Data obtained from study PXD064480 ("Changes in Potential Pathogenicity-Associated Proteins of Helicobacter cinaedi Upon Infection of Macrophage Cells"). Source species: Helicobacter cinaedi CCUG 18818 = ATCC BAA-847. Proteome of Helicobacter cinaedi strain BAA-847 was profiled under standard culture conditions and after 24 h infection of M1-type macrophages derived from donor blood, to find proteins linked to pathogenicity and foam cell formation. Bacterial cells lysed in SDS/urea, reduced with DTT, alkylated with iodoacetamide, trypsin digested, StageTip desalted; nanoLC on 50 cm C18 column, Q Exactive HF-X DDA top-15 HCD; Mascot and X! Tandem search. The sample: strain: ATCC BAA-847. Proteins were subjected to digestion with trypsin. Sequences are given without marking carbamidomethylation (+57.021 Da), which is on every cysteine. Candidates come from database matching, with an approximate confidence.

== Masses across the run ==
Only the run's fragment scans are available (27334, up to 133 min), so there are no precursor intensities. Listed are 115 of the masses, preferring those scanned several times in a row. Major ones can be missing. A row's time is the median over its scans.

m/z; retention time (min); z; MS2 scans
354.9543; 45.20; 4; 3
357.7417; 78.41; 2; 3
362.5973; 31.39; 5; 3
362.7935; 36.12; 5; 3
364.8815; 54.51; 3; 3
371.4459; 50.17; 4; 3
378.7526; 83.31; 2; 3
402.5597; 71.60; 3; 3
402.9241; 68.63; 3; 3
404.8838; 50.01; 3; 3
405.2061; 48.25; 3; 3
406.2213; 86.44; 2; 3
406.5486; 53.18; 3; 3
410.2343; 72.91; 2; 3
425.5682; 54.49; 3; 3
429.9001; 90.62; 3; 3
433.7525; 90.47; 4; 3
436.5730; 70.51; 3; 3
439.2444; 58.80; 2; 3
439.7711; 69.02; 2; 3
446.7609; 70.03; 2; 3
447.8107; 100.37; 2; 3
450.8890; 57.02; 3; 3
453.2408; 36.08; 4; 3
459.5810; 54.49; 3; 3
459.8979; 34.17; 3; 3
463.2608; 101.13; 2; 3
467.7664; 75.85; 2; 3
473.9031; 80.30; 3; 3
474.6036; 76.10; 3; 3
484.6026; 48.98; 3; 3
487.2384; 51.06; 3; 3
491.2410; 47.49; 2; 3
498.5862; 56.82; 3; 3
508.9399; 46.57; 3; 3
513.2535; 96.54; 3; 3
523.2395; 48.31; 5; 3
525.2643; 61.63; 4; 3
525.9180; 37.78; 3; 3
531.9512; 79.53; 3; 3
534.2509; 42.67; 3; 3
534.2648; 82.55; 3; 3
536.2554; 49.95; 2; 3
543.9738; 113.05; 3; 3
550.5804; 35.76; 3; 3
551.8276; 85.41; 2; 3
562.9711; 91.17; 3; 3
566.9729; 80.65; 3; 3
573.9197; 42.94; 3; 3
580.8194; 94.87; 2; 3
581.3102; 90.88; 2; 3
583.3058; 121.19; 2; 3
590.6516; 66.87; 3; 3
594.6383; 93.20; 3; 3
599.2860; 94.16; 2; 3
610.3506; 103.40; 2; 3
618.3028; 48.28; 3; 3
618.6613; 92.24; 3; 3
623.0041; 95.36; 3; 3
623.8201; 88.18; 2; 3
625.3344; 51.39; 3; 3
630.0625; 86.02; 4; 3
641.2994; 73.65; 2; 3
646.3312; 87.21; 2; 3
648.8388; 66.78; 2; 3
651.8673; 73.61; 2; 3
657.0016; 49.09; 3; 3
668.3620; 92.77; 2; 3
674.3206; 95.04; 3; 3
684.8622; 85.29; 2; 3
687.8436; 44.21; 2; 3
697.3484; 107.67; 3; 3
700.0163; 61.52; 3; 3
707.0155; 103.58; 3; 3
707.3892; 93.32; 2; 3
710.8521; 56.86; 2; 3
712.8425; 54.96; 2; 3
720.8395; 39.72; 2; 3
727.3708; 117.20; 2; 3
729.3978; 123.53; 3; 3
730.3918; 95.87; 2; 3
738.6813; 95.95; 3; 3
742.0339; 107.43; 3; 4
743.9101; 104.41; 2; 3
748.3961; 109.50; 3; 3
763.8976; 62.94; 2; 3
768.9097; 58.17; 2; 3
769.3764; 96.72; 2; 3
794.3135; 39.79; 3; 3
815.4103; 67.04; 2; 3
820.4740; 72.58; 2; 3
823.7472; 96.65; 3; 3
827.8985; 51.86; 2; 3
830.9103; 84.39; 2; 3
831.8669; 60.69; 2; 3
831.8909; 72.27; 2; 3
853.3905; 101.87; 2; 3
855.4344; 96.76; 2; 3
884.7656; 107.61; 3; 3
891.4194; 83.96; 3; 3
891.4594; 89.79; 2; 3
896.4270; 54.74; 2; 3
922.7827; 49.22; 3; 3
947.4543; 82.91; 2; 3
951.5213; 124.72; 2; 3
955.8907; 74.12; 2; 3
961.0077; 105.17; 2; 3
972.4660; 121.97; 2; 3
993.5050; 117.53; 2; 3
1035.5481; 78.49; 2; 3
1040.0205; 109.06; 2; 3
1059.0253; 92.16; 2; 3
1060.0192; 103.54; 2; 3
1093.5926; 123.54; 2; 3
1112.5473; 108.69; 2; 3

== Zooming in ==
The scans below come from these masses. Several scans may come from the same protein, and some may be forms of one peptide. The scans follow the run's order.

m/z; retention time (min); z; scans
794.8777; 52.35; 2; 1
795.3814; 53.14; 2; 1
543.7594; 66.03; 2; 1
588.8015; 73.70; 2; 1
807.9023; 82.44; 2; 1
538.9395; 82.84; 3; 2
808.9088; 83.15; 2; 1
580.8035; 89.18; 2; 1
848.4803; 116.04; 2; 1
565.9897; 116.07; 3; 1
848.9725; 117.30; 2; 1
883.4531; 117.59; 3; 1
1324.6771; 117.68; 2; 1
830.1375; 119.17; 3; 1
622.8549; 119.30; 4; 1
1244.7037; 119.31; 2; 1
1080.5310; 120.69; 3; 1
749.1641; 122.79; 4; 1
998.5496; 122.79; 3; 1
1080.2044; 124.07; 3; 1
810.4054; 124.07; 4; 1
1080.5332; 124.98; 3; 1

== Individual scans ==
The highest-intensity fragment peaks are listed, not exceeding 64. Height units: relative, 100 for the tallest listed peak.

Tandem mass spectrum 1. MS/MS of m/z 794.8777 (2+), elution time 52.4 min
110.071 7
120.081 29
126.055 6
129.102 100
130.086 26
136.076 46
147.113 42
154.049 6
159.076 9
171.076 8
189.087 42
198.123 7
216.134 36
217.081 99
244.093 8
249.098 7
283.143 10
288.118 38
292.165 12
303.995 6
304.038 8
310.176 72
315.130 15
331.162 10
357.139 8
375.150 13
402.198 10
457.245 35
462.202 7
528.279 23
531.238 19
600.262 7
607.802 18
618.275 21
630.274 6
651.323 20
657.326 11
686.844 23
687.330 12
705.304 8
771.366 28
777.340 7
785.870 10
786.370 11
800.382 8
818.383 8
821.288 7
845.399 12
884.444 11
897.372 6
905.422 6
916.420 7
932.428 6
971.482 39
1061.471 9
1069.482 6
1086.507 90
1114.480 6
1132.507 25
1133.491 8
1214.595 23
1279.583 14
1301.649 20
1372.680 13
Sequence: SEASKDSINEAFYK (confidence 0.99)
From: Glyceraldehyde-3-phosphate dehydrogenase (gap, A0AAI8MQ04)
Identified fragments: 147.11: y1, 310.18: y2, 457.25: y3, 528.28: y4, 657.33: y5, 771.37: y6, 884.44: y7, 971.48: y8, 1086.51: y9, 1214.60: y10, 607.80: y10++, 1301.65: y11, 651.32: y11++, 1372.68: y12, 686.84: y12++, 217.08: b2, 288.12: b3, 375.15: b4, 618.28: b6, 705.30: b7, 818.38: b8, 932.43: b9, 1061.47: b10, 531.24: b10++, 1132.51: b11, 1279.58: b12, 129.10: y1-H2O, 130.09: y1-NH3, 292.17: y2-H2O, 1069.48: y9-NH3, 357.14: b4-H2O, 600.26: b6-H2O, 800.38: b8-H2O, 189.09: a2, 785.87: p-H2O++, 786.37: p-NH3++, 159.08: internal-AS, 198.12: internal-SK-H2O, 216.13: internal-SK, 244.09: internal-NE, 315.13: internal-NEA, 331.16: internal-SKD, 402.20: internal-ASKD, 120.08: imm F, 136.08: imm Y

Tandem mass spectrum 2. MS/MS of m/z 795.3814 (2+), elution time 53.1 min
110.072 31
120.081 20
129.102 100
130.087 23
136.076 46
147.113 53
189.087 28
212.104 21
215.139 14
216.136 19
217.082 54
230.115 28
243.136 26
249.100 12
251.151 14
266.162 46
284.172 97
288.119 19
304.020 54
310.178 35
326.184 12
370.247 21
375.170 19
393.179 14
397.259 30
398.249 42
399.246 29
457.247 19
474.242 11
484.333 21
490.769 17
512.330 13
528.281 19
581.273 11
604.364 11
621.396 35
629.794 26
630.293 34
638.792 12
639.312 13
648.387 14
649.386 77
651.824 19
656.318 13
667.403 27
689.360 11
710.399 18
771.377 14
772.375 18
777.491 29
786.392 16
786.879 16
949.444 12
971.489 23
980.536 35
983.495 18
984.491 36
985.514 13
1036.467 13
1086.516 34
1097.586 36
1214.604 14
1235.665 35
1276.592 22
Sequence: SEASKDSINEAFYK isolated at M+1 (confidence 0.99)
From: Glyceraldehyde-3-phosphate dehydrogenase (gap, A0AAI8MQ04)
Identified fragments: 147.11: y1, 310.18: y2, 457.25: y3, 528.28: y4, 771.38: y6, 971.49: y8, 1086.52: y9, 1214.60: y10, 217.08: b2, 288.12: b3, 129.10: y1-H2O, 130.09: y1-NH3, 639.31: y5-H2O, 189.09: a2, 120.08: imm F, 136.08: imm Y, 772.38: y6 isotope

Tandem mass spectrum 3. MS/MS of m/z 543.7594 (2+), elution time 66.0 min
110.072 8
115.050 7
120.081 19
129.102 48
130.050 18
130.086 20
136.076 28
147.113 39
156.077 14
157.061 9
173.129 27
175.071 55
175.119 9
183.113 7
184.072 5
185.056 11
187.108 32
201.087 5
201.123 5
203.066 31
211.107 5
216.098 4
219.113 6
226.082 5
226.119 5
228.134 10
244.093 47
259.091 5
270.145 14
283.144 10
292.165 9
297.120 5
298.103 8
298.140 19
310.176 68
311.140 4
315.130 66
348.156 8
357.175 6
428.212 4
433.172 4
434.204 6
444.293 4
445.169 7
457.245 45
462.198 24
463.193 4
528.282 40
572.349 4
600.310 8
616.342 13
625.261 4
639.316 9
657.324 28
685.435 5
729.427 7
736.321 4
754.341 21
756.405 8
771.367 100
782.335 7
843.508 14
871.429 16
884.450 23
Relative to scan 1, the neutral mass is about 502.24 Da lighter. The peaks in common include scan 1's y1, y2, y3, y4, y5, y6 and y7. Moved by the same mass: that scan's b7 to 203.07 (b2 here).
Sequence: DSINEAFYK (confidence 0.99)
From: Glyceraldehyde-3-phosphate dehydrogenase (gap, A0AAI8MQ04)
Identified fragments: 147.11: y1, 310.18: y2, 457.25: y3, 528.28: y4, 657.32: y5, 771.37: y6, 884.45: y7, 203.07: b2, 129.10: y1-H2O, 130.09: y1-NH3, 292.17: y2-H2O, 639.32: y5-H2O, 754.34: y6-NH3, 185.06: b2-H2O, 298.14: b3-H2O, 175.07: a2, 173.13: internal-SI-CO, 183.11: internal-SI-H2O, 201.09: internal-EA, 201.12: internal-SI, 216.10: internal-NE-CO, 219.11: internal-AF, 226.08: internal-NE-H2O, 228.13: internal-IN, 244.09: internal-NE, 283.14: internal-FY-CO, 297.12: internal-NEA-H2O, 311.14: internal-FY, 315.13: internal-NEA, 348.16: internal-EAF, 357.18: internal-INE, 428.21: internal-INEA, 462.20: internal-NEAF, 120.08: imm F, 136.08: imm Y

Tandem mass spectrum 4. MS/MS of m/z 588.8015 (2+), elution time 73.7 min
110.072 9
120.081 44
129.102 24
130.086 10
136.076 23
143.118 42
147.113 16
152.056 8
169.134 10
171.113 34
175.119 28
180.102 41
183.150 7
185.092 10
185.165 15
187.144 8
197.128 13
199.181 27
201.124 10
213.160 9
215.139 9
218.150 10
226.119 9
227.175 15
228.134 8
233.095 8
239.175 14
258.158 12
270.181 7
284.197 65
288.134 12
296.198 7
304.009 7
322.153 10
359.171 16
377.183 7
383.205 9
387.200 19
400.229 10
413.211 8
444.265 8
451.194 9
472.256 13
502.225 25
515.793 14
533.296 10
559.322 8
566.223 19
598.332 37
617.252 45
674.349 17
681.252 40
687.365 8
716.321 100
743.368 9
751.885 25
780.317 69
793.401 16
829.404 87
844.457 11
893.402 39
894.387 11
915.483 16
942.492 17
Sequence: GLIIVDDEM[+15.9949]R (confidence 0.99)
From: Glyceraldehyde-3-phosphate dehydrogenase (gap, A0AAI8MQ04)
Identified fragments: 175.12: y1, 322.15: y2, 451.19: y3, 566.22: y4, 681.25: y5, 780.32: y6, 893.40: y7, 171.11: b2, 284.20: b3, 258.16: y2-CH4SO, 387.20: y3-CH4SO, 502.23: y4-CH4SO, 617.25: y5-CH4SO, 716.32: y6-CH4SO, 829.40: y7-CH4SO, 942.49: y8-CH4SO, 143.12: a2

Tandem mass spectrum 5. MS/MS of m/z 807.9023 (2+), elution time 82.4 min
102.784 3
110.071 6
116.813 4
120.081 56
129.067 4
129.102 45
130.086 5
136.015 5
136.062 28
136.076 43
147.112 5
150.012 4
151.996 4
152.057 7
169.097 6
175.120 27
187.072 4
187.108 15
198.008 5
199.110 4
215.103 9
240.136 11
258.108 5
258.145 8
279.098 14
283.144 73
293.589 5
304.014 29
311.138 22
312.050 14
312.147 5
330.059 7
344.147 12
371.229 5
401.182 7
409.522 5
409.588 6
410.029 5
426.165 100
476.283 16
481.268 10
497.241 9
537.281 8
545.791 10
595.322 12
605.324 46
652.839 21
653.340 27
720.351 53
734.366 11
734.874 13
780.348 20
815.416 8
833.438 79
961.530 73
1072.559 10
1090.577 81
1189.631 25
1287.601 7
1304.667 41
Sequence: FYDVEKLDESTLR (confidence 0.99)
From: Glyceraldehyde-3-phosphate dehydrogenase (gap, A0AAI8MQ04)
Identified fragments: 175.12: y1, 476.28: y4, 605.32: y5, 720.35: y6, 833.44: y7, 961.53: y8, 481.27: y8++, 1090.58: y9, 545.79: y9++, 1189.63: y10, 595.32: y10++, 1304.67: y11, 652.84: y11++, 734.37: y12++, 311.14: b2, 426.17: b3, 815.42: y7-H2O, 1072.56: y9-H2O, 537.28: y9-NH3++, 283.14: a2, 187.11: internal-DV-CO, 215.10: internal-DV, 240.14: internal-EK-H2O, 258.15: internal-EK, 279.10: internal-YD, 344.15: internal-DVE, 371.23: internal-EKL, 120.08: imm F, 136.08: imm Y, 653.34: y11++ isotope, 734.87: y12++ isotope

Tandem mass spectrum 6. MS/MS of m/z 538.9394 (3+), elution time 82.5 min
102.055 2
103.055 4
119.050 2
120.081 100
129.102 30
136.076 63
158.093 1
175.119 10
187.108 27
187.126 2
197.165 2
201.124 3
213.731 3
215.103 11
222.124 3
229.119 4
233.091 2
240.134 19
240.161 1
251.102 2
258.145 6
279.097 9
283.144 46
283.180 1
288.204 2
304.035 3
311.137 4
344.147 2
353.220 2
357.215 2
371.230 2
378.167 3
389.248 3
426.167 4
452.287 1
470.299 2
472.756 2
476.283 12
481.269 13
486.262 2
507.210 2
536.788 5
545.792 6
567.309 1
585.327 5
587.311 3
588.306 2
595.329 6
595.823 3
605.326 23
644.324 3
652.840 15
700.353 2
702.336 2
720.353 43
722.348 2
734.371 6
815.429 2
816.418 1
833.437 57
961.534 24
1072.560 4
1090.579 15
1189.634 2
The same neutral mass as scan 5, at another charge and at about the same time. Recurring here: that scan's y8, y8++, y9, y9++, y10, y10++, y11++ and y12++.
Sequence: FYDVEKLDESTLR (confidence 0.99)
From: Glyceraldehyde-3-phosphate dehydrogenase (gap, A0AAI8MQ04)
Identified fragments: 175.12: y1, 288.20: y2, 389.25: y3, 476.28: y4, 605.33: y5, 720.35: y6, 833.44: y7, 961.53: y8, 481.27: y8++, 1090.58: y9, 545.79: y9++, 1189.63: y10, 595.33: y10++, 652.84: y11++, 734.37: y12++, 311.14: b2, 426.17: b3, 158.09: y1-NH3, 587.31: y5-H2O, 702.34: y6-H2O, 815.43: y7-H2O, 816.42: y7-NH3, 472.76: y8-NH3++, 1072.56: y9-H2O, 536.79: y9-H2O++, 644.32: y11-NH3++, 283.14: a2, 187.11: internal-DV-CO, 201.12: internal-VE-CO, 215.10: internal-DV, 229.12: internal-VE, 240.13: internal-EK-H2O, 251.10: internal-YD-CO, 258.15: internal-EK, 279.10: internal-YD, 344.15: internal-DVE, 353.22: internal-EKL-H2O, 357.22: internal-VEK, 371.23: internal-EKL, 378.17: internal-YDV, 470.30: internal-VEKL, 507.21: internal-YDVE, 102.06: imm E, 120.08: imm F, 136.08: imm Y

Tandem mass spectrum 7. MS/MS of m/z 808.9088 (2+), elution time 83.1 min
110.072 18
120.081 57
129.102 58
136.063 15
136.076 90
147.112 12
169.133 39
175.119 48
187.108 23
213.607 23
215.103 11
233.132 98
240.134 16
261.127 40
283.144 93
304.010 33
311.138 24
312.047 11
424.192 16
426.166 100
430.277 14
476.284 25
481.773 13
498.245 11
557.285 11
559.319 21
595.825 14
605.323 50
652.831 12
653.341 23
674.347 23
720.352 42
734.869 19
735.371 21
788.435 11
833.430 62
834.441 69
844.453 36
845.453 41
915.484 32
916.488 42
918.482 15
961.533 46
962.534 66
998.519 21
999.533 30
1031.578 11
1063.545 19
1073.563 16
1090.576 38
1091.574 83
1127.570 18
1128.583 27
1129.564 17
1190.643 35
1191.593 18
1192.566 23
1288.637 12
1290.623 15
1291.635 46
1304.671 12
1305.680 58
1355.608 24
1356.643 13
Sequence: FYDVEKLDESTLR isolated at M+2 (confidence 0.99)
From: Glyceraldehyde-3-phosphate dehydrogenase (gap, A0AAI8MQ04)
Identified fragments: 175.12: y1, 476.28: y4, 605.32: y5, 720.35: y6, 833.43: y7, 961.53: y8, 1090.58: y9, 1304.67: y11, 652.83: y11++, 311.14: b2, 426.17: b3, 1073.56: y9-NH3, 283.14: a2, 120.08: imm F, 136.08: imm Y, 834.44: y7 isotope, 962.53: y8 isotope, 1091.57: y9 isotope, 1305.68: y11 isotope

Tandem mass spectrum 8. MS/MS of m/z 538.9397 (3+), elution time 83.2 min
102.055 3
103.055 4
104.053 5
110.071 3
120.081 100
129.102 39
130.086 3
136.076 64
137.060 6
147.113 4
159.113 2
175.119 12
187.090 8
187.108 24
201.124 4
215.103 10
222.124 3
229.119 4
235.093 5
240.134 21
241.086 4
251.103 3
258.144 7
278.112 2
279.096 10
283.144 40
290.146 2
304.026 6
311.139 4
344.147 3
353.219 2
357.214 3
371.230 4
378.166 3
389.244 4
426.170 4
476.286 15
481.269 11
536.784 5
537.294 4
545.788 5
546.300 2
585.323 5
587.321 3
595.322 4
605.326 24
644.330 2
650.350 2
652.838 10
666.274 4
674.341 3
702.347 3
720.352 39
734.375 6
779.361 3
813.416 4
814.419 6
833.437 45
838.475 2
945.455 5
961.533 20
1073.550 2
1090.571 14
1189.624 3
Same precursor as scan 6. Shared peaks include that scan's y8, y8++, y9, y9++, y10, y10++, y11++ and y12++.
Sequence: FYDVEKLDESTLR (confidence 0.99)
From: Glyceraldehyde-3-phosphate dehydrogenase (gap, A0AAI8MQ04)
Identified fragments: 175.12: y1, 389.24: y3, 476.29: y4, 605.33: y5, 720.35: y6, 833.44: y7, 961.53: y8, 481.27: y8++, 1090.57: y9, 545.79: y9++, 1189.62: y10, 595.32: y10++, 652.84: y11++, 734.38: y12++, 311.14: b2, 426.17: b3, 587.32: y5-H2O, 702.35: y6-H2O, 1073.55: y9-NH3, 536.78: y9-H2O++, 644.33: y11-NH3++, 283.14: a2, 187.11: internal-DV-CO, 201.12: internal-VE-CO, 215.10: internal-DV, 229.12: internal-VE, 240.13: internal-EK-H2O, 251.10: internal-YD-CO, 258.14: internal-EK, 279.10: internal-YD, 344.15: internal-DVE, 353.22: internal-EKL-H2O, 357.21: internal-VEK, 371.23: internal-EKL, 378.17: internal-YDV, 102.06: imm E, 120.08: imm F, 136.08: imm Y

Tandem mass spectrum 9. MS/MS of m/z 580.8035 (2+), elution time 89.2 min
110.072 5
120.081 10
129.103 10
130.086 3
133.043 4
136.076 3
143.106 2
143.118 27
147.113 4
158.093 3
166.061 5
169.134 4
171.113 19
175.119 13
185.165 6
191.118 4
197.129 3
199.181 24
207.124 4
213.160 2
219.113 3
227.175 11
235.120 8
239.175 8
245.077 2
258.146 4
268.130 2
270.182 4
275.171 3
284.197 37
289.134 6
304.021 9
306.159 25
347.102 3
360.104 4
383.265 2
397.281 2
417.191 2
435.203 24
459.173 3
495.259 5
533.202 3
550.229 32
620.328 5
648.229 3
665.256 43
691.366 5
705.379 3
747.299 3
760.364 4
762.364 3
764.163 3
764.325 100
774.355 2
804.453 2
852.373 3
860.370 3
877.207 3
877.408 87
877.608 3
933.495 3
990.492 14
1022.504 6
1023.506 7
Compared with scan 4, the neutral mass is about 16.00 Da lighter. Recurring here: scan 4's b2, b3 and y1. Shifted by that mass: scan 4's y2 to 306.16, y3 to 435.20, y4 to 550.23, y5 to 665.26, y6 to 764.33.
Sequence: GLIIVDDEMR (confidence 0.99)
From: Glyceraldehyde-3-phosphate dehydrogenase (gap, A0AAI8MQ04)
Identified fragments: 175.12: y1, 306.16: y2, 435.20: y3, 550.23: y4, 665.26: y5, 764.33: y6, 877.41: y7, 990.49: y8, 171.11: b2, 284.20: b3, 397.28: b4, 158.09: y1-NH3, 289.13: y2-NH3, 417.19: y3-H2O, 533.20: y4-NH3, 648.23: y5-NH3, 747.30: y6-NH3, 143.12: a2, 185.17: internal-IV-CO, 199.18: internal-LI-CO, 213.16: internal-IV, 227.18: internal-LI, 245.08: internal-DE, 360.10: internal-DDE, 459.17: internal-VDDE

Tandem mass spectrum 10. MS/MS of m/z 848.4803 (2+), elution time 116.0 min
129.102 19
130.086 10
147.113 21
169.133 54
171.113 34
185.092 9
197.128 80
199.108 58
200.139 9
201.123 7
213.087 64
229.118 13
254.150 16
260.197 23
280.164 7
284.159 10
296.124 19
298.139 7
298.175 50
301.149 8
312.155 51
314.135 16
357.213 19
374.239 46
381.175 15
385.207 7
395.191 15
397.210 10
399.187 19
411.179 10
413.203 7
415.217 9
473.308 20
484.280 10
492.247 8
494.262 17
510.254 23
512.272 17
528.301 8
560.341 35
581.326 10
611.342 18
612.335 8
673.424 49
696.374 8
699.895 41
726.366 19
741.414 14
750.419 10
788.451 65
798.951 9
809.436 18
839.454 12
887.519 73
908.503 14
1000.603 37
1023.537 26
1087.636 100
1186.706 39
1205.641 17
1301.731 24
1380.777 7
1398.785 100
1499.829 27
Sequence: VPTPDVSLVDLSVNLK (confidence 0.99)
From: Glyceraldehyde-3-phosphate dehydrogenase (gap, A0AAI8MQ04)
Identified fragments: 147.11: y1, 260.20: y2, 374.24: y3, 473.31: y4, 560.34: y5, 673.42: y6, 788.45: y7, 887.52: y8, 1000.60: y9, 1087.64: y10, 1186.71: y11, 1301.73: y12, 1398.79: y13, 699.90: y13++, 1499.83: y14, 750.42: y14++, 798.95: y15++, 197.13: b2, 298.18: b3, 510.25: b5, 809.44: b8, 908.50: b9, 1023.54: b10, 129.10: y1-H2O, 130.09: y1-NH3, 357.21: y3-NH3, 1380.78: y13-H2O, 741.41: y14-H2O++, 280.16: b3-H2O, 492.25: b5-H2O, 1205.64: b12-H2O, 169.13: a2, 171.11: internal-PT-CO, 185.09: internal-PD-CO, 199.11: internal-PT, 201.12: internal-SL, 213.09: internal-PD, 229.12: internal-DL, 296.12: internal-TPD-H2O, 301.15: internal-SVN, 312.16: internal-PDV, 314.14: internal-TPD, 399.19: internal-PDVS, 413.20: internal-TPDV, 415.22: internal-DVSL, 512.27: internal-PDVSL, 611.34: internal-PDVSLV

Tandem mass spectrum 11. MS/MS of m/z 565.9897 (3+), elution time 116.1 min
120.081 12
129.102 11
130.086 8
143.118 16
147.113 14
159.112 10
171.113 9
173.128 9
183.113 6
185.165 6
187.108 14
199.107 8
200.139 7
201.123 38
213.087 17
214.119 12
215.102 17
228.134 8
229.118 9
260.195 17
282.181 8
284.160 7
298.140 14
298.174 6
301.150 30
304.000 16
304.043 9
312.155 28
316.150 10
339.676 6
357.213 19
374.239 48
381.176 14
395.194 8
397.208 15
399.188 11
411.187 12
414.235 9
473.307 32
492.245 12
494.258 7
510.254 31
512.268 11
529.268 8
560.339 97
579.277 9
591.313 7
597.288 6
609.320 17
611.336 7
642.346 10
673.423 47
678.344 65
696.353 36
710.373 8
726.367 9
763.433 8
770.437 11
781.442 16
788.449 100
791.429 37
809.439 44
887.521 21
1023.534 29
Same neutral mass as scan 10, in a different charge state and at about the same time. Recurring here: scan 10's y1, y2, y3, y4, y5, y6, y7 and y8.
Sequence: VPTPDVSLVDLSVNLK (confidence 0.90)
From: Glyceraldehyde-3-phosphate dehydrogenase (gap, A0AAI8MQ04)
Identified fragments: 147.11: y1, 260.20: y2, 374.24: y3, 473.31: y4, 560.34: y5, 673.42: y6, 788.45: y7, 887.52: y8, 298.17: b3, 510.25: b5, 609.32: b6, 696.35: b7, 809.44: b8, 1023.53: b10, 129.10: y1-H2O, 130.09: y1-NH3, 357.21: y3-NH3, 770.44: y7-H2O, 492.25: b5-H2O, 591.31: b6-H2O, 678.34: b7-H2O, 791.43: b8-H2O, 781.44: a8, 159.11: internal-VS-CO, 171.11: internal-PT-CO, 173.13: internal-SL-CO, 183.11: internal-SL-H2O, 187.11: internal-VS, 199.11: internal-PT, 200.14: internal-NL-CO, 201.12: internal-SL, 213.09: internal-PD, 214.12: internal-VN, 215.10: internal-DV, 228.13: internal-NL, 229.12: internal-DL, 298.14: internal-DLS-H2O, 301.15: internal-SVN, 312.16: internal-PDV, 316.15: internal-DLS, 399.19: internal-PDVS, 411.19: internal-PTPD, 414.24: internal-LSVN, 512.27: internal-PDVSL, 597.29: internal-PTPDVS, 611.34: internal-PDVSLV

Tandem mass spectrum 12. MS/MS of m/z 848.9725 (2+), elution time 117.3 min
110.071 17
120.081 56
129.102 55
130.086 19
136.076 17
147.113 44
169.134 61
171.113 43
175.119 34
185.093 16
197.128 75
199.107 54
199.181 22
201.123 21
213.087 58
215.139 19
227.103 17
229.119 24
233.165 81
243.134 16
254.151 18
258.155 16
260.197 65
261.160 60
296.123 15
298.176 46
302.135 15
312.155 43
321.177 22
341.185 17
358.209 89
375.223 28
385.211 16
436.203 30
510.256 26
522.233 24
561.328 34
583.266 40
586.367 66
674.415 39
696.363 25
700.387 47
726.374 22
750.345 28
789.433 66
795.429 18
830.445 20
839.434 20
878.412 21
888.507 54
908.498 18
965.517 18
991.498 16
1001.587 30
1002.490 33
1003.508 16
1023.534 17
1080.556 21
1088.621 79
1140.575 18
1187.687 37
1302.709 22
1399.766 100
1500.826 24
Relative to scan 11, the neutral mass is about 0.98 Da heavier. Recurring here: that scan's b3, b5, b10, y1 and y2. Shifted by that mass: scan 11's y3 to 375.22, y5 to 561.33, y6 to 674.42, y7 to 789.43, y8 to 888.51.
Sequence: VPTPDVSLVDLSVN[+0.9840]LK (confidence 0.99)
From: Glyceraldehyde-3-phosphate dehydrogenase (gap, A0AAI8MQ04)
Identified fragments: 147.11: y1, 260.20: y2, 375.22: y3, 561.33: y5, 674.42: y6, 789.43: y7, 888.51: y8, 1001.59: y9, 1088.62: y10, 1187.69: y11, 1302.71: y12, 1399.77: y13, 700.39: y13++, 1500.83: y14, 197.13: b2, 298.18: b3, 510.26: b5, 1023.53: b10, 129.10: y1-H2O, 130.09: y1-NH3, 169.13: a2, 171.11: internal-PT-CO, 185.09: internal-PD-CO, 199.11: internal-PT, 201.12: internal-SL, 213.09: internal-PD, 229.12: internal-DL, 302.14: internal-DVS, 312.16: internal-PDV

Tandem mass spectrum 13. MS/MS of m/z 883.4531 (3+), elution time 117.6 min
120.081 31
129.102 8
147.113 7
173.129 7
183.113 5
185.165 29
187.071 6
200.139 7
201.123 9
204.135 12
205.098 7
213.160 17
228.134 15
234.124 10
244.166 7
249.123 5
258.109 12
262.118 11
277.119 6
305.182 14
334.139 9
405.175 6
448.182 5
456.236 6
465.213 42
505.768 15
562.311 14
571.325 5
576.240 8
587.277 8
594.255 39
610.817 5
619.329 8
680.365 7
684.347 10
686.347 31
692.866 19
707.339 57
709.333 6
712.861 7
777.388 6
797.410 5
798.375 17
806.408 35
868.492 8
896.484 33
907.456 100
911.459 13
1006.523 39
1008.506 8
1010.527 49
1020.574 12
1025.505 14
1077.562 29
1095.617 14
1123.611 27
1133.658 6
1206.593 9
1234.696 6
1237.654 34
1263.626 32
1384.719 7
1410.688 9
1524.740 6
Sequence: VLSDRDPLNLNFGEAVTVLECTGK isolated at M+1 (confidence 0.99)
From: Glyceraldehyde-3-phosphate dehydrogenase (gap, A0AAI8MQ04)
Identified fragments: 147.11: y1, 204.14: y2, 305.18: y3, 465.21: y4, 594.26: y5, 707.34: y6, 806.41: y7, 907.46: y8, 1006.52: y9, 1077.56: y10, 1206.59: y11, 1263.63: y12, 1410.69: y13, 1524.74: y14, 213.16: b2, 571.33: b5, 686.35: b6, 896.48: b8, 1010.53: b9, 505.77: b9++, 1123.61: b10, 562.31: b10++, 1237.65: b11, 619.33: b11++, 1384.72: b12, 692.87: b12++, 129.10: y1-H2O, 448.18: y4-NH3, 576.24: y5-H2O, 610.82: b11-NH3++, 684.35: b12-NH3++, 712.86: b13-NH3++, 777.39: b14-NH3++, 185.17: a2, 868.49: a8, 1095.62: a10, 173.13: internal-LS-CO, 183.11: internal-LS-H2O, 187.07: internal-GE, 200.14: internal-LN-CO, 201.12: internal-LS, 205.10: internal-FG, 228.13: internal-LN, 234.12: internal-NF-CO, 258.11: internal-GEA, 262.12: internal-NF, 334.14: internal-FGE, 405.18: internal-FGEA, 120.08: imm F

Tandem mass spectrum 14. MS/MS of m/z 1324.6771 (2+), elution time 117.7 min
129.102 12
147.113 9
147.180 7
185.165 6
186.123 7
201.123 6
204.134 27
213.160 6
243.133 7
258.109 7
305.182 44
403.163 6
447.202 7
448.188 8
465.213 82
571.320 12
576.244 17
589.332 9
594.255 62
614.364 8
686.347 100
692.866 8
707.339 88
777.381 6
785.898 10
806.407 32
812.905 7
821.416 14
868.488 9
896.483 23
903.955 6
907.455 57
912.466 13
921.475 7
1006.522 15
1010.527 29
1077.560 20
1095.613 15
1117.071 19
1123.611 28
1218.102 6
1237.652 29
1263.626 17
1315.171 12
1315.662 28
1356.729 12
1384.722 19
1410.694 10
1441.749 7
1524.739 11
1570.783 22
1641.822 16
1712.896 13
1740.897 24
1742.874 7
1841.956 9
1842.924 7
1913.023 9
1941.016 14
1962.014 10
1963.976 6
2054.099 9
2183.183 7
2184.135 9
Sequence: VLSDRDPLNLNFGEAVTVLECTGK isolated at M+1 (confidence 0.99)
From: Glyceraldehyde-3-phosphate dehydrogenase (gap, A0AAI8MQ04)
Identified fragments: 147.11: y1, 204.13: y2, 305.18: y3, 465.21: y4, 594.26: y5, 707.34: y6, 806.41: y7, 907.46: y8, 1006.52: y9, 1077.56: y10, 1263.63: y12, 1410.69: y13, 1524.74: y14, 1962.01: y18, 1117.07: y20++, 1218.10: y22++, 213.16: b2, 571.32: b5, 686.35: b6, 896.48: b8, 1010.53: b9, 1123.61: b10, 1237.65: b11, 1384.72: b12, 692.87: b12++, 1441.75: b13, 1570.78: b14, 785.90: b14++, 1641.82: b15, 821.42: b15++, 1740.90: b16, 1841.96: b17, 921.48: b17++, 1941.02: b18, 2054.10: b19, 129.10: y1-H2O, 186.12: y2-H2O, 447.20: y4-H2O, 448.19: y4-NH3, 576.24: y5-H2O, 777.38: b14-NH3++, 812.91: b15-NH3++, 912.47: b17-H2O++, 185.17: a2, 868.49: a8, 1095.61: a10, 1356.73: a12, 1712.90: a16, 1913.02: a18, 1315.17: p-H2O++, 1315.66: p-NH3++, 201.12: internal-LS, 243.13: internal-LE, 258.11: internal-GEA, 403.16: internal-LEC

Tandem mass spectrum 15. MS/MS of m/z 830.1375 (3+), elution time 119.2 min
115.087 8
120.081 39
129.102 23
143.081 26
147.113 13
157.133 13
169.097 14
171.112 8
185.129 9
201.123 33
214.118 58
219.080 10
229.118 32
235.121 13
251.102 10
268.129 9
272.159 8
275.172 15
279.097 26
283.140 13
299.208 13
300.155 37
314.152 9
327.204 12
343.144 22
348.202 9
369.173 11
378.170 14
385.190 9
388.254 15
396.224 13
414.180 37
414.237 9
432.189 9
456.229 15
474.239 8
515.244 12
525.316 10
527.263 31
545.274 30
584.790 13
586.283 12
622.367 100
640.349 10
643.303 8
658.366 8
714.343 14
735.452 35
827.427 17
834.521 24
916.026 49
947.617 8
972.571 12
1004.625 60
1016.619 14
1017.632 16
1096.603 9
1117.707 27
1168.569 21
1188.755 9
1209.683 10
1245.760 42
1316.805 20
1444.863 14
Sequence: AAALSMIPTSTGAAGAIGLVLPHLAGK (confidence 0.99)
From: Glyceraldehyde-3-phosphate dehydrogenase (gap, A0AAI8MQ04)
Identified fragments: 147.11: y1, 275.17: y3, 388.25: y4, 525.32: y5, 622.37: y6, 735.45: y7, 834.52: y8, 947.62: y9, 1004.63: y10, 1117.71: y11, 1188.76: y12, 1245.76: y13, 1316.81: y14, 1444.86: y16, 916.03: y20++, 972.57: y21++, 143.08: b2, 214.12: b3, 327.20: b4, 414.24: b5, 545.27: b6, 658.37: b7, 129.10: y1-H2O, 396.22: b5-H2O, 527.26: b6-H2O, 640.35: b7-H2O, 115.09: a2, 299.21: a4, 157.13: internal-AL-CO, 171.11: internal-IG, 185.13: internal-AL, 201.12: internal-LS, 219.08: internal-SM, 235.12: internal-PH, 272.16: internal-ALS, 348.20: internal-LPH, 515.24: internal-PTSTGA

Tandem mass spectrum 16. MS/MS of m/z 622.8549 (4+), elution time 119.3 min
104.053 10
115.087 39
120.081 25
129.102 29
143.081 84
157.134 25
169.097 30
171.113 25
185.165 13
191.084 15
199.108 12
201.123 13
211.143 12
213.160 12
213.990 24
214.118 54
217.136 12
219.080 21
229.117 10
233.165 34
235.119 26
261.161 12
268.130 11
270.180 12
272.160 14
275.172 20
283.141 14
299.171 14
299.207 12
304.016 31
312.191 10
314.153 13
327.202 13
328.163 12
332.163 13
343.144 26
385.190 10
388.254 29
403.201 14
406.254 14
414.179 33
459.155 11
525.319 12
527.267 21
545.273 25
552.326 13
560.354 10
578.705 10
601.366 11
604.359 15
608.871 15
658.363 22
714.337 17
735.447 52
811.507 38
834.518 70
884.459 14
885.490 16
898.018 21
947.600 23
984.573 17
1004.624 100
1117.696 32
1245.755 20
Same neutral mass as scan 15, in a different charge state and at about the same time. Shared peaks include scan 15's y4, y5, y7, y8, y9, y10, y11 and y13.
Sequence: AAALSMIPTSTGAAGAIGLVLPHLAGK (confidence 0.99)
From: Glyceraldehyde-3-phosphate dehydrogenase (gap, A0AAI8MQ04)
Identified fragments: 275.17: y3, 388.25: y4, 525.32: y5, 735.45: y7, 834.52: y8, 947.60: y9, 1004.62: y10, 1117.70: y11, 1245.76: y13, 143.08: b2, 214.12: b3, 327.20: b4, 545.27: b6, 658.36: b7, 129.10: y1-H2O, 527.27: b6-H2O, 115.09: a2, 299.21: a4, 171.11: internal-IG, 185.17: internal-LV-CO, 191.08: internal-SM-CO, 199.11: internal-PT, 201.12: internal-LS, 211.14: internal-IP, 213.16: internal-LV, 219.08: internal-SM, 235.12: internal-PH, 270.18: internal-GLV, 272.16: internal-ALS, 299.17: internal-GAIG, 312.19: internal-IPT, 314.15: internal-LSM-H2O, 332.16: internal-LSM, 403.20: internal-ALSM, 104.05: imm M

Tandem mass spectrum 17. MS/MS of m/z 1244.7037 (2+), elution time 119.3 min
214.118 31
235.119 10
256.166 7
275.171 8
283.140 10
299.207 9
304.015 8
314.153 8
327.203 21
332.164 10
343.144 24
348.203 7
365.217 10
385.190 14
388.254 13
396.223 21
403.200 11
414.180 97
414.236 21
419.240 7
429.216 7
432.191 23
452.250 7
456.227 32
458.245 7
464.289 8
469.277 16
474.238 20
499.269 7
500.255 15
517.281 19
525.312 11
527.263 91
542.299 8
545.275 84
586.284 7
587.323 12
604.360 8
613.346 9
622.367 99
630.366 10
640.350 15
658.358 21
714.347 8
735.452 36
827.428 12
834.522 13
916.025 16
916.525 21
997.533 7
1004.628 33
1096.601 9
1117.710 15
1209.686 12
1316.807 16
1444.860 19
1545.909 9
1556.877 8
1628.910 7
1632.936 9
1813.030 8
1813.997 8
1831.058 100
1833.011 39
Same neutral mass as scan 15, at another charge and at about the same time. Shared peaks include that scan's y6, y7, y8, y10, y11, y14, y16 and y20++.
Sequence: AAALSMIPTSTGAAGAIGLVLPHLAGK (confidence 0.99)
From: Glyceraldehyde-3-phosphate dehydrogenase (gap, A0AAI8MQ04)
Identified fragments: 275.17: y3, 388.25: y4, 525.31: y5, 622.37: y6, 735.45: y7, 834.52: y8, 1004.63: y10, 1117.71: y11, 1316.81: y14, 1444.86: y16, 1545.91: y17, 1632.94: y18, 1831.06: y20, 916.03: y20++, 214.12: b3, 327.20: b4, 414.24: b5, 545.28: b6, 658.36: b7, 1813.03: y20-H2O, 1814.00: y20-NH3, 396.22: b5-H2O, 527.26: b6-H2O, 640.35: b7-H2O, 299.21: a4, 517.28: a6, 630.37: a7, 235.12: internal-PH, 256.17: internal-AAL, 314.15: internal-LSM-H2O, 332.16: internal-LSM, 348.20: internal-LPH, 403.20: internal-ALSM, 419.24: internal-PHLA, 429.22: internal-SMIP, 916.53: y20++ isotope

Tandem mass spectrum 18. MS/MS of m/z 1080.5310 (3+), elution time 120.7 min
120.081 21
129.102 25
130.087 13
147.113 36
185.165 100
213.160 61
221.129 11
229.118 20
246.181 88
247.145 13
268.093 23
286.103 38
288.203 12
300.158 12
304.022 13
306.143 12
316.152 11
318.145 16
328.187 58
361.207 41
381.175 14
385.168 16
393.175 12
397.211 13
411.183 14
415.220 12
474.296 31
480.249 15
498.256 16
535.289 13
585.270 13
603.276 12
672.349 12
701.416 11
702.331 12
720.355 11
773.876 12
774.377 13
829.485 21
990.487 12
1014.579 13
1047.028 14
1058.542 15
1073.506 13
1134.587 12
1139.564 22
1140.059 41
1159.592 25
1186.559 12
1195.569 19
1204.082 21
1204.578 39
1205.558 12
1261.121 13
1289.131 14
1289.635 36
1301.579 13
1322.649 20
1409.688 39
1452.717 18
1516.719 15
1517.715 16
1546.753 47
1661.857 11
Sequence: VLDSTFGIEN[+0.9840]ALMSTIHSYTNDQNLLDVK (confidence 0.55)
From: Glyceraldehyde-3-phosphate dehydrogenase (gap, A0AAI8MQ04), if the peptide is right
Identified fragments: 147.11: y1, 246.18: y2, 361.21: y3, 474.30: y4, 701.42: y6, 829.49: y7, 1058.54: y9, 1159.59: y10, 1322.65: y11, 1409.69: y12, 1546.75: y13, 773.88: y13++, 1139.56: y20++, 1204.08: y21++, 1289.13: y23++, 213.16: b2, 328.19: b3, 415.22: b4, 720.36: b7, 129.10: y1-H2O, 130.09: y1-NH3, 1195.57: y21-NH3++, 397.21: b4-H2O, 498.26: b5-H2O, 185.17: a2, 229.12: internal-LD, 300.16: internal-GIE, 306.14: internal-TFG, 316.15: internal-LDS, 393.18: internal-STFG, 120.08: imm F, 774.38: y13++ isotope, 1140.06: y20++ isotope, 1204.58: y21++ isotope, 1289.64: y23++ isotope

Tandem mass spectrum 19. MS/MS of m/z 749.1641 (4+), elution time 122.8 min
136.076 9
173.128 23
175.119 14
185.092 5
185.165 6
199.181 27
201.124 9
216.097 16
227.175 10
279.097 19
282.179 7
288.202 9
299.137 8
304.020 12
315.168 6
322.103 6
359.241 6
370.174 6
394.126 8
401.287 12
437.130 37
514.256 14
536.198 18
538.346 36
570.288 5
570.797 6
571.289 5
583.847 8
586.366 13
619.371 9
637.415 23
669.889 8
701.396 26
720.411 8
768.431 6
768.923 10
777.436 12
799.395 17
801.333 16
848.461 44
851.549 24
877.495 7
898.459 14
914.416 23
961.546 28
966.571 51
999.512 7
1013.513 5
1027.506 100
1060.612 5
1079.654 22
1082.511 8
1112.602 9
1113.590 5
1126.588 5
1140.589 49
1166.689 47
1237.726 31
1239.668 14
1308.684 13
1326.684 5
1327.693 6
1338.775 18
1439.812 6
Sequence: IIGERDDVELVSINTTASIDTLVHLLR isolated at M+1 (confidence 0.99)
From: Glyceraldehyde-3-phosphate dehydrogenase (gap, A0AAI8MQ04)
Identified fragments: 175.12: y1, 288.20: y2, 401.29: y3, 538.35: y4, 637.42: y5, 851.55: y7, 966.57: y8, 1079.65: y9, 1166.69: y10, 583.85: y10++, 1237.73: y11, 619.37: y11++, 1338.78: y12, 669.89: y12++, 1439.81: y13, 720.41: y13++, 777.44: y14++, 877.50: y16++, 227.18: b2, 799.40: b7, 898.46: b8, 1027.51: b9, 514.26: b9++, 1140.59: b10, 570.80: b10++, 1239.67: b11, 1326.68: b12, 768.43: y14-H2O++, 768.92: y14-NH3++, 1308.68: b12-H2O, 199.18: a2, 999.51: a9, 173.13: internal-SI-CO, 201.12: internal-SI, 216.10: internal-NT, 315.17: internal-SIN, 1327.69: b12 isotope

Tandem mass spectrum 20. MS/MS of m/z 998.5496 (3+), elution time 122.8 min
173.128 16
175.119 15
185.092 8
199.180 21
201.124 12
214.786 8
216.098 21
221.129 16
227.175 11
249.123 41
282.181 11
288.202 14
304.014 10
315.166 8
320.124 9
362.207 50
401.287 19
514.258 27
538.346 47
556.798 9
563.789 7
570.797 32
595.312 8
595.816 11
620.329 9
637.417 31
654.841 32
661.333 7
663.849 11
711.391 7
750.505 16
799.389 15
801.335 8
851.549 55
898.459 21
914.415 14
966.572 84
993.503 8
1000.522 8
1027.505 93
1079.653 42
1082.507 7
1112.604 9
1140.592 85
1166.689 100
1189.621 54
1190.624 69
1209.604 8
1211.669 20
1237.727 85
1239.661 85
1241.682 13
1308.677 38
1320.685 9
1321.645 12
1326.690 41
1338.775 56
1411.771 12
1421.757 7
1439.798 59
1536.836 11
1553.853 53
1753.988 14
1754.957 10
Sequence: IIGERDDVELVSINTTASIDTLVHLLR isolated at M+1 (confidence 0.99)
From: Glyceraldehyde-3-phosphate dehydrogenase (gap, A0AAI8MQ04)
Identified fragments: 175.12: y1, 288.20: y2, 401.29: y3, 538.35: y4, 637.42: y5, 750.51: y6, 851.55: y7, 966.57: y8, 1079.65: y9, 1166.69: y10, 1237.73: y11, 1338.78: y12, 1553.85: y14, 1753.99: y16, 227.18: b2, 799.39: b7, 898.46: b8, 1027.51: b9, 514.26: b9++, 1140.59: b10, 570.80: b10++, 1239.66: b11, 620.33: b11++, 1326.69: b12, 663.85: b12++, 1536.84: y14-NH3, 1308.68: b12-H2O, 654.84: b12-H2O++, 1421.76: b13-H2O, 711.39: b13-H2O++, 199.18: a2, 1211.67: a11, 173.13: internal-SI-CO, 201.12: internal-SI, 216.10: internal-NT, 315.17: internal-SIN

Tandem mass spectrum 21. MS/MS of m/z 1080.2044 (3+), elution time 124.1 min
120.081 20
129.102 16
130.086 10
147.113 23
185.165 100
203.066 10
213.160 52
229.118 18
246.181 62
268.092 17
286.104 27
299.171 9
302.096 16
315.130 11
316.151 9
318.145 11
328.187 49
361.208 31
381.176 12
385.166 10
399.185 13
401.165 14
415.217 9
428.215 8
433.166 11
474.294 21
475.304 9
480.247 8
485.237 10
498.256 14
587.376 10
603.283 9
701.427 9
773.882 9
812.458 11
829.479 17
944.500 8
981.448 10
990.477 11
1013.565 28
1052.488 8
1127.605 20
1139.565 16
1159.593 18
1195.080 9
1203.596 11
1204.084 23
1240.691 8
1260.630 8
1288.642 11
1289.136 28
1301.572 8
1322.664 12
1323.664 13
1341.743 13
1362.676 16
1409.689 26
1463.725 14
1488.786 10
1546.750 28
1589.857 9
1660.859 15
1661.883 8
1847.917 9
Sequence: VLDSTFGIENALMSTIHSYTNDQNLLDVK (confidence 0.99)
From: Glyceraldehyde-3-phosphate dehydrogenase (gap, A0AAI8MQ04)
Identified fragments: 147.11: y1, 246.18: y2, 361.21: y3, 474.29: y4, 587.38: y5, 701.43: y6, 829.48: y7, 944.50: y8, 1159.59: y10, 1322.66: y11, 1409.69: y12, 1546.75: y13, 773.88: y13++, 1847.92: y16, 1203.60: y21++, 1288.64: y23++, 213.16: b2, 328.19: b3, 415.22: b4, 1260.63: b12, 129.10: y1-H2O, 130.09: y1-NH3, 812.46: y7-NH3, 1195.08: y21-NH3++, 498.26: b5-H2O, 185.17: a2, 203.07: internal-DS, 229.12: internal-LD, 299.17: internal-NAL, 315.13: internal-ENA, 316.15: internal-LDS, 428.22: internal-IENA, 120.08: imm F, 1289.14: y23++ isotope, 1323.66: y11 isotope

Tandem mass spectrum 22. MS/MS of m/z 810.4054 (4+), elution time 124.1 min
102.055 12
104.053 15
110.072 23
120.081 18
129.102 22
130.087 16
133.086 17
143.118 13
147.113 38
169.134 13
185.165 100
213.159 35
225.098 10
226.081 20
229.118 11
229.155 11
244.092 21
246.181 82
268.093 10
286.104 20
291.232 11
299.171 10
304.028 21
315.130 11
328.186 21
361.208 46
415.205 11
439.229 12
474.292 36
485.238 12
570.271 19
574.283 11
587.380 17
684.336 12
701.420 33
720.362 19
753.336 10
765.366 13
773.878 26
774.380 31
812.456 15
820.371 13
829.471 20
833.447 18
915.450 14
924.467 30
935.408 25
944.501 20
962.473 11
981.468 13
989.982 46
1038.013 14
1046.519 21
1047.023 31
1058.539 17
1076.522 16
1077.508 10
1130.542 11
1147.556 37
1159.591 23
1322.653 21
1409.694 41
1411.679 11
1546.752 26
Same neutral mass as scan 21, in a different charge state and at about the same time. Recurring here: that scan's y6, y7, y8, y10, y11, y12, y13 and y13++.
Sequence: VLDSTFGIENALMSTIHSYTNDQNLLDVK (confidence 0.99)
From: Glyceraldehyde-3-phosphate dehydrogenase (gap, A0AAI8MQ04)
Identified fragments: 147.11: y1, 246.18: y2, 361.21: y3, 474.29: y4, 587.38: y5, 701.42: y6, 829.47: y7, 944.50: y8, 1058.54: y9, 1159.59: y10, 1322.65: y11, 1409.69: y12, 1546.75: y13, 773.88: y13++, 924.47: y16++, 989.98: y17++, 1046.52: y18++, 213.16: b2, 328.19: b3, 720.36: b7, 833.45: b8, 962.47: b9, 1076.52: b10, 1147.56: b11, 915.45: b17++, 129.10: y1-H2O, 130.09: y1-NH3, 229.16: y2-NH3, 812.46: y7-NH3, 765.37: y13-NH3++, 981.47: y17-NH3++, 1038.01: y18-NH3++, 1130.54: b11-NH3, 185.17: a2, 225.10: internal-HS, 226.08: internal-EN-H2O, 229.12: internal-LD, 244.09: internal-EN, 299.17: internal-NAL, 315.13: internal-ENA, 439.23: internal-STIH, 102.06: imm E, 104.05: imm M, 110.07: imm H, 120.08: imm F, 774.38: y13++ isotope, 1047.02: y18++ isotope

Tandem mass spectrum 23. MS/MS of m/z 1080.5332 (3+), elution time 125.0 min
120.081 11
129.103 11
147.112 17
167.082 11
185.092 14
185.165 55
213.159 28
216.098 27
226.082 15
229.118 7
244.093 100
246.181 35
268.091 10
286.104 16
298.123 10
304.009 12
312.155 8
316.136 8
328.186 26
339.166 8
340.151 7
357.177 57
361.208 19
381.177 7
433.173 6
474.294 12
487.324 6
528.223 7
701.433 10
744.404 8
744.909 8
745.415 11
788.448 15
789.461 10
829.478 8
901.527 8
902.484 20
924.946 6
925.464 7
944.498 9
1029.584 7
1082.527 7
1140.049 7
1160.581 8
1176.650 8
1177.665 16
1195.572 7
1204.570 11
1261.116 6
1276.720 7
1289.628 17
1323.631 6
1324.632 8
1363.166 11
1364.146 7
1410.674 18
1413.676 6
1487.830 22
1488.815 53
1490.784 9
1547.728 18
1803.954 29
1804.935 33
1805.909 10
Compared with scan 22, this peptide measures about 0.99 Da heavier. Recurring here: that scan's b2, b3, y1, y2, y3, y4, y7 and y8. Shifted by that mass, divided by the ion's charge: scan 22's y10 to 1160.58, y11 to 1323.63, y12 to 1410.67, y13 to 1547.73, y16++ to 924.95.
Sequence: VLDSTFGIENALMSTIHSYTN[+0.9840]DQNLLDVK (confidence 0.95)
From: Glyceraldehyde-3-phosphate dehydrogenase (gap, A0AAI8MQ04)
Identified fragments: 147.11: y1, 246.18: y2, 361.21: y3, 474.29: y4, 829.48: y7, 944.50: y8, 1160.58: y10, 1323.63: y11, 1410.67: y12, 1547.73: y13, 924.95: y16++, 1082.53: y19++, 213.16: b2, 328.19: b3, 129.10: y1-H2O, 1195.57: y21-NH3++, 185.17: a2, 339.17: internal-IEN-H2O, 357.18: internal-IEN, 120.08: imm F, 1324.63: y11 isotope

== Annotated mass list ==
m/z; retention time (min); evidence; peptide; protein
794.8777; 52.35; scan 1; SEASKDSINEAFYK; gap
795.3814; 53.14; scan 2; SEASKDSINEAFYK isolated at M+1; gap
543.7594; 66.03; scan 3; DSINEAFYK; gap
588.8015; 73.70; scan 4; GLIIVDDEM[+15.9949]R; gap
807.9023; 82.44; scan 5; FYDVEKLDESTLR; gap
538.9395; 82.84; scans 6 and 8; FYDVEKLDESTLR; gap
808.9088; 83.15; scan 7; FYDVEKLDESTLR isolated at M+2; gap
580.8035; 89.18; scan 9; GLIIVDDEMR; gap
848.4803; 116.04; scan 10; VPTPDVSLVDLSVNLK; gap
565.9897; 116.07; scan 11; VPTPDVSLVDLSVNLK; gap
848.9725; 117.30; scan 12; VPTPDVSLVDLSVN[+0.9840]LK; gap
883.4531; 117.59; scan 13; VLSDRDPLNLNFGEAVTVLECTGK isolated at M+1; gap
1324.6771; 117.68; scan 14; VLSDRDPLNLNFGEAVTVLECTGK isolated at M+1; gap
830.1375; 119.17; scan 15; AAALSMIPTSTGAAGAIGLVLPHLAGK; gap
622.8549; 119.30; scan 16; AAALSMIPTSTGAAGAIGLVLPHLAGK; gap
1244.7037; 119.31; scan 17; AAALSMIPTSTGAAGAIGLVLPHLAGK; gap
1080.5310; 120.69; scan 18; VLDSTFGIEN[+0.9840]ALMSTIHSYTNDQNLLDVK (uncertain); gap, if the peptide is right
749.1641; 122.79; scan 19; IIGERDDVELVSINTTASIDTLVHLLR isolated at M+1; gap
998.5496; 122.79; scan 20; IIGERDDVELVSINTTASIDTLVHLLR isolated at M+1; gap
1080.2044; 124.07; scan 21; VLDSTFGIENALMSTIHSYTNDQNLLDVK; gap
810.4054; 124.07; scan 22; VLDSTFGIENALMSTIHSYTNDQNLLDVK; gap
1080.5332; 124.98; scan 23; VLDSTFGIENALMSTIHSYTN[+0.9840]DQNLLDVK; gap

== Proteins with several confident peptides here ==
- Scans 1, 2, 3, 4, 5, 6, 7, 8, 9, 10, 11, 12, 13, 14, 15, 16, 17, 19, 20, 21, 22 and 23: 9 peptides of Glyceraldehyde-3-phosphate dehydrogenase (gap, A0AAI8MQ04). These scans cover residues 20-46, 53-65, 74-97, 158-186, 195-221, 229-258 and 271-280 of its 331 residues. Scan 18 may belong here too.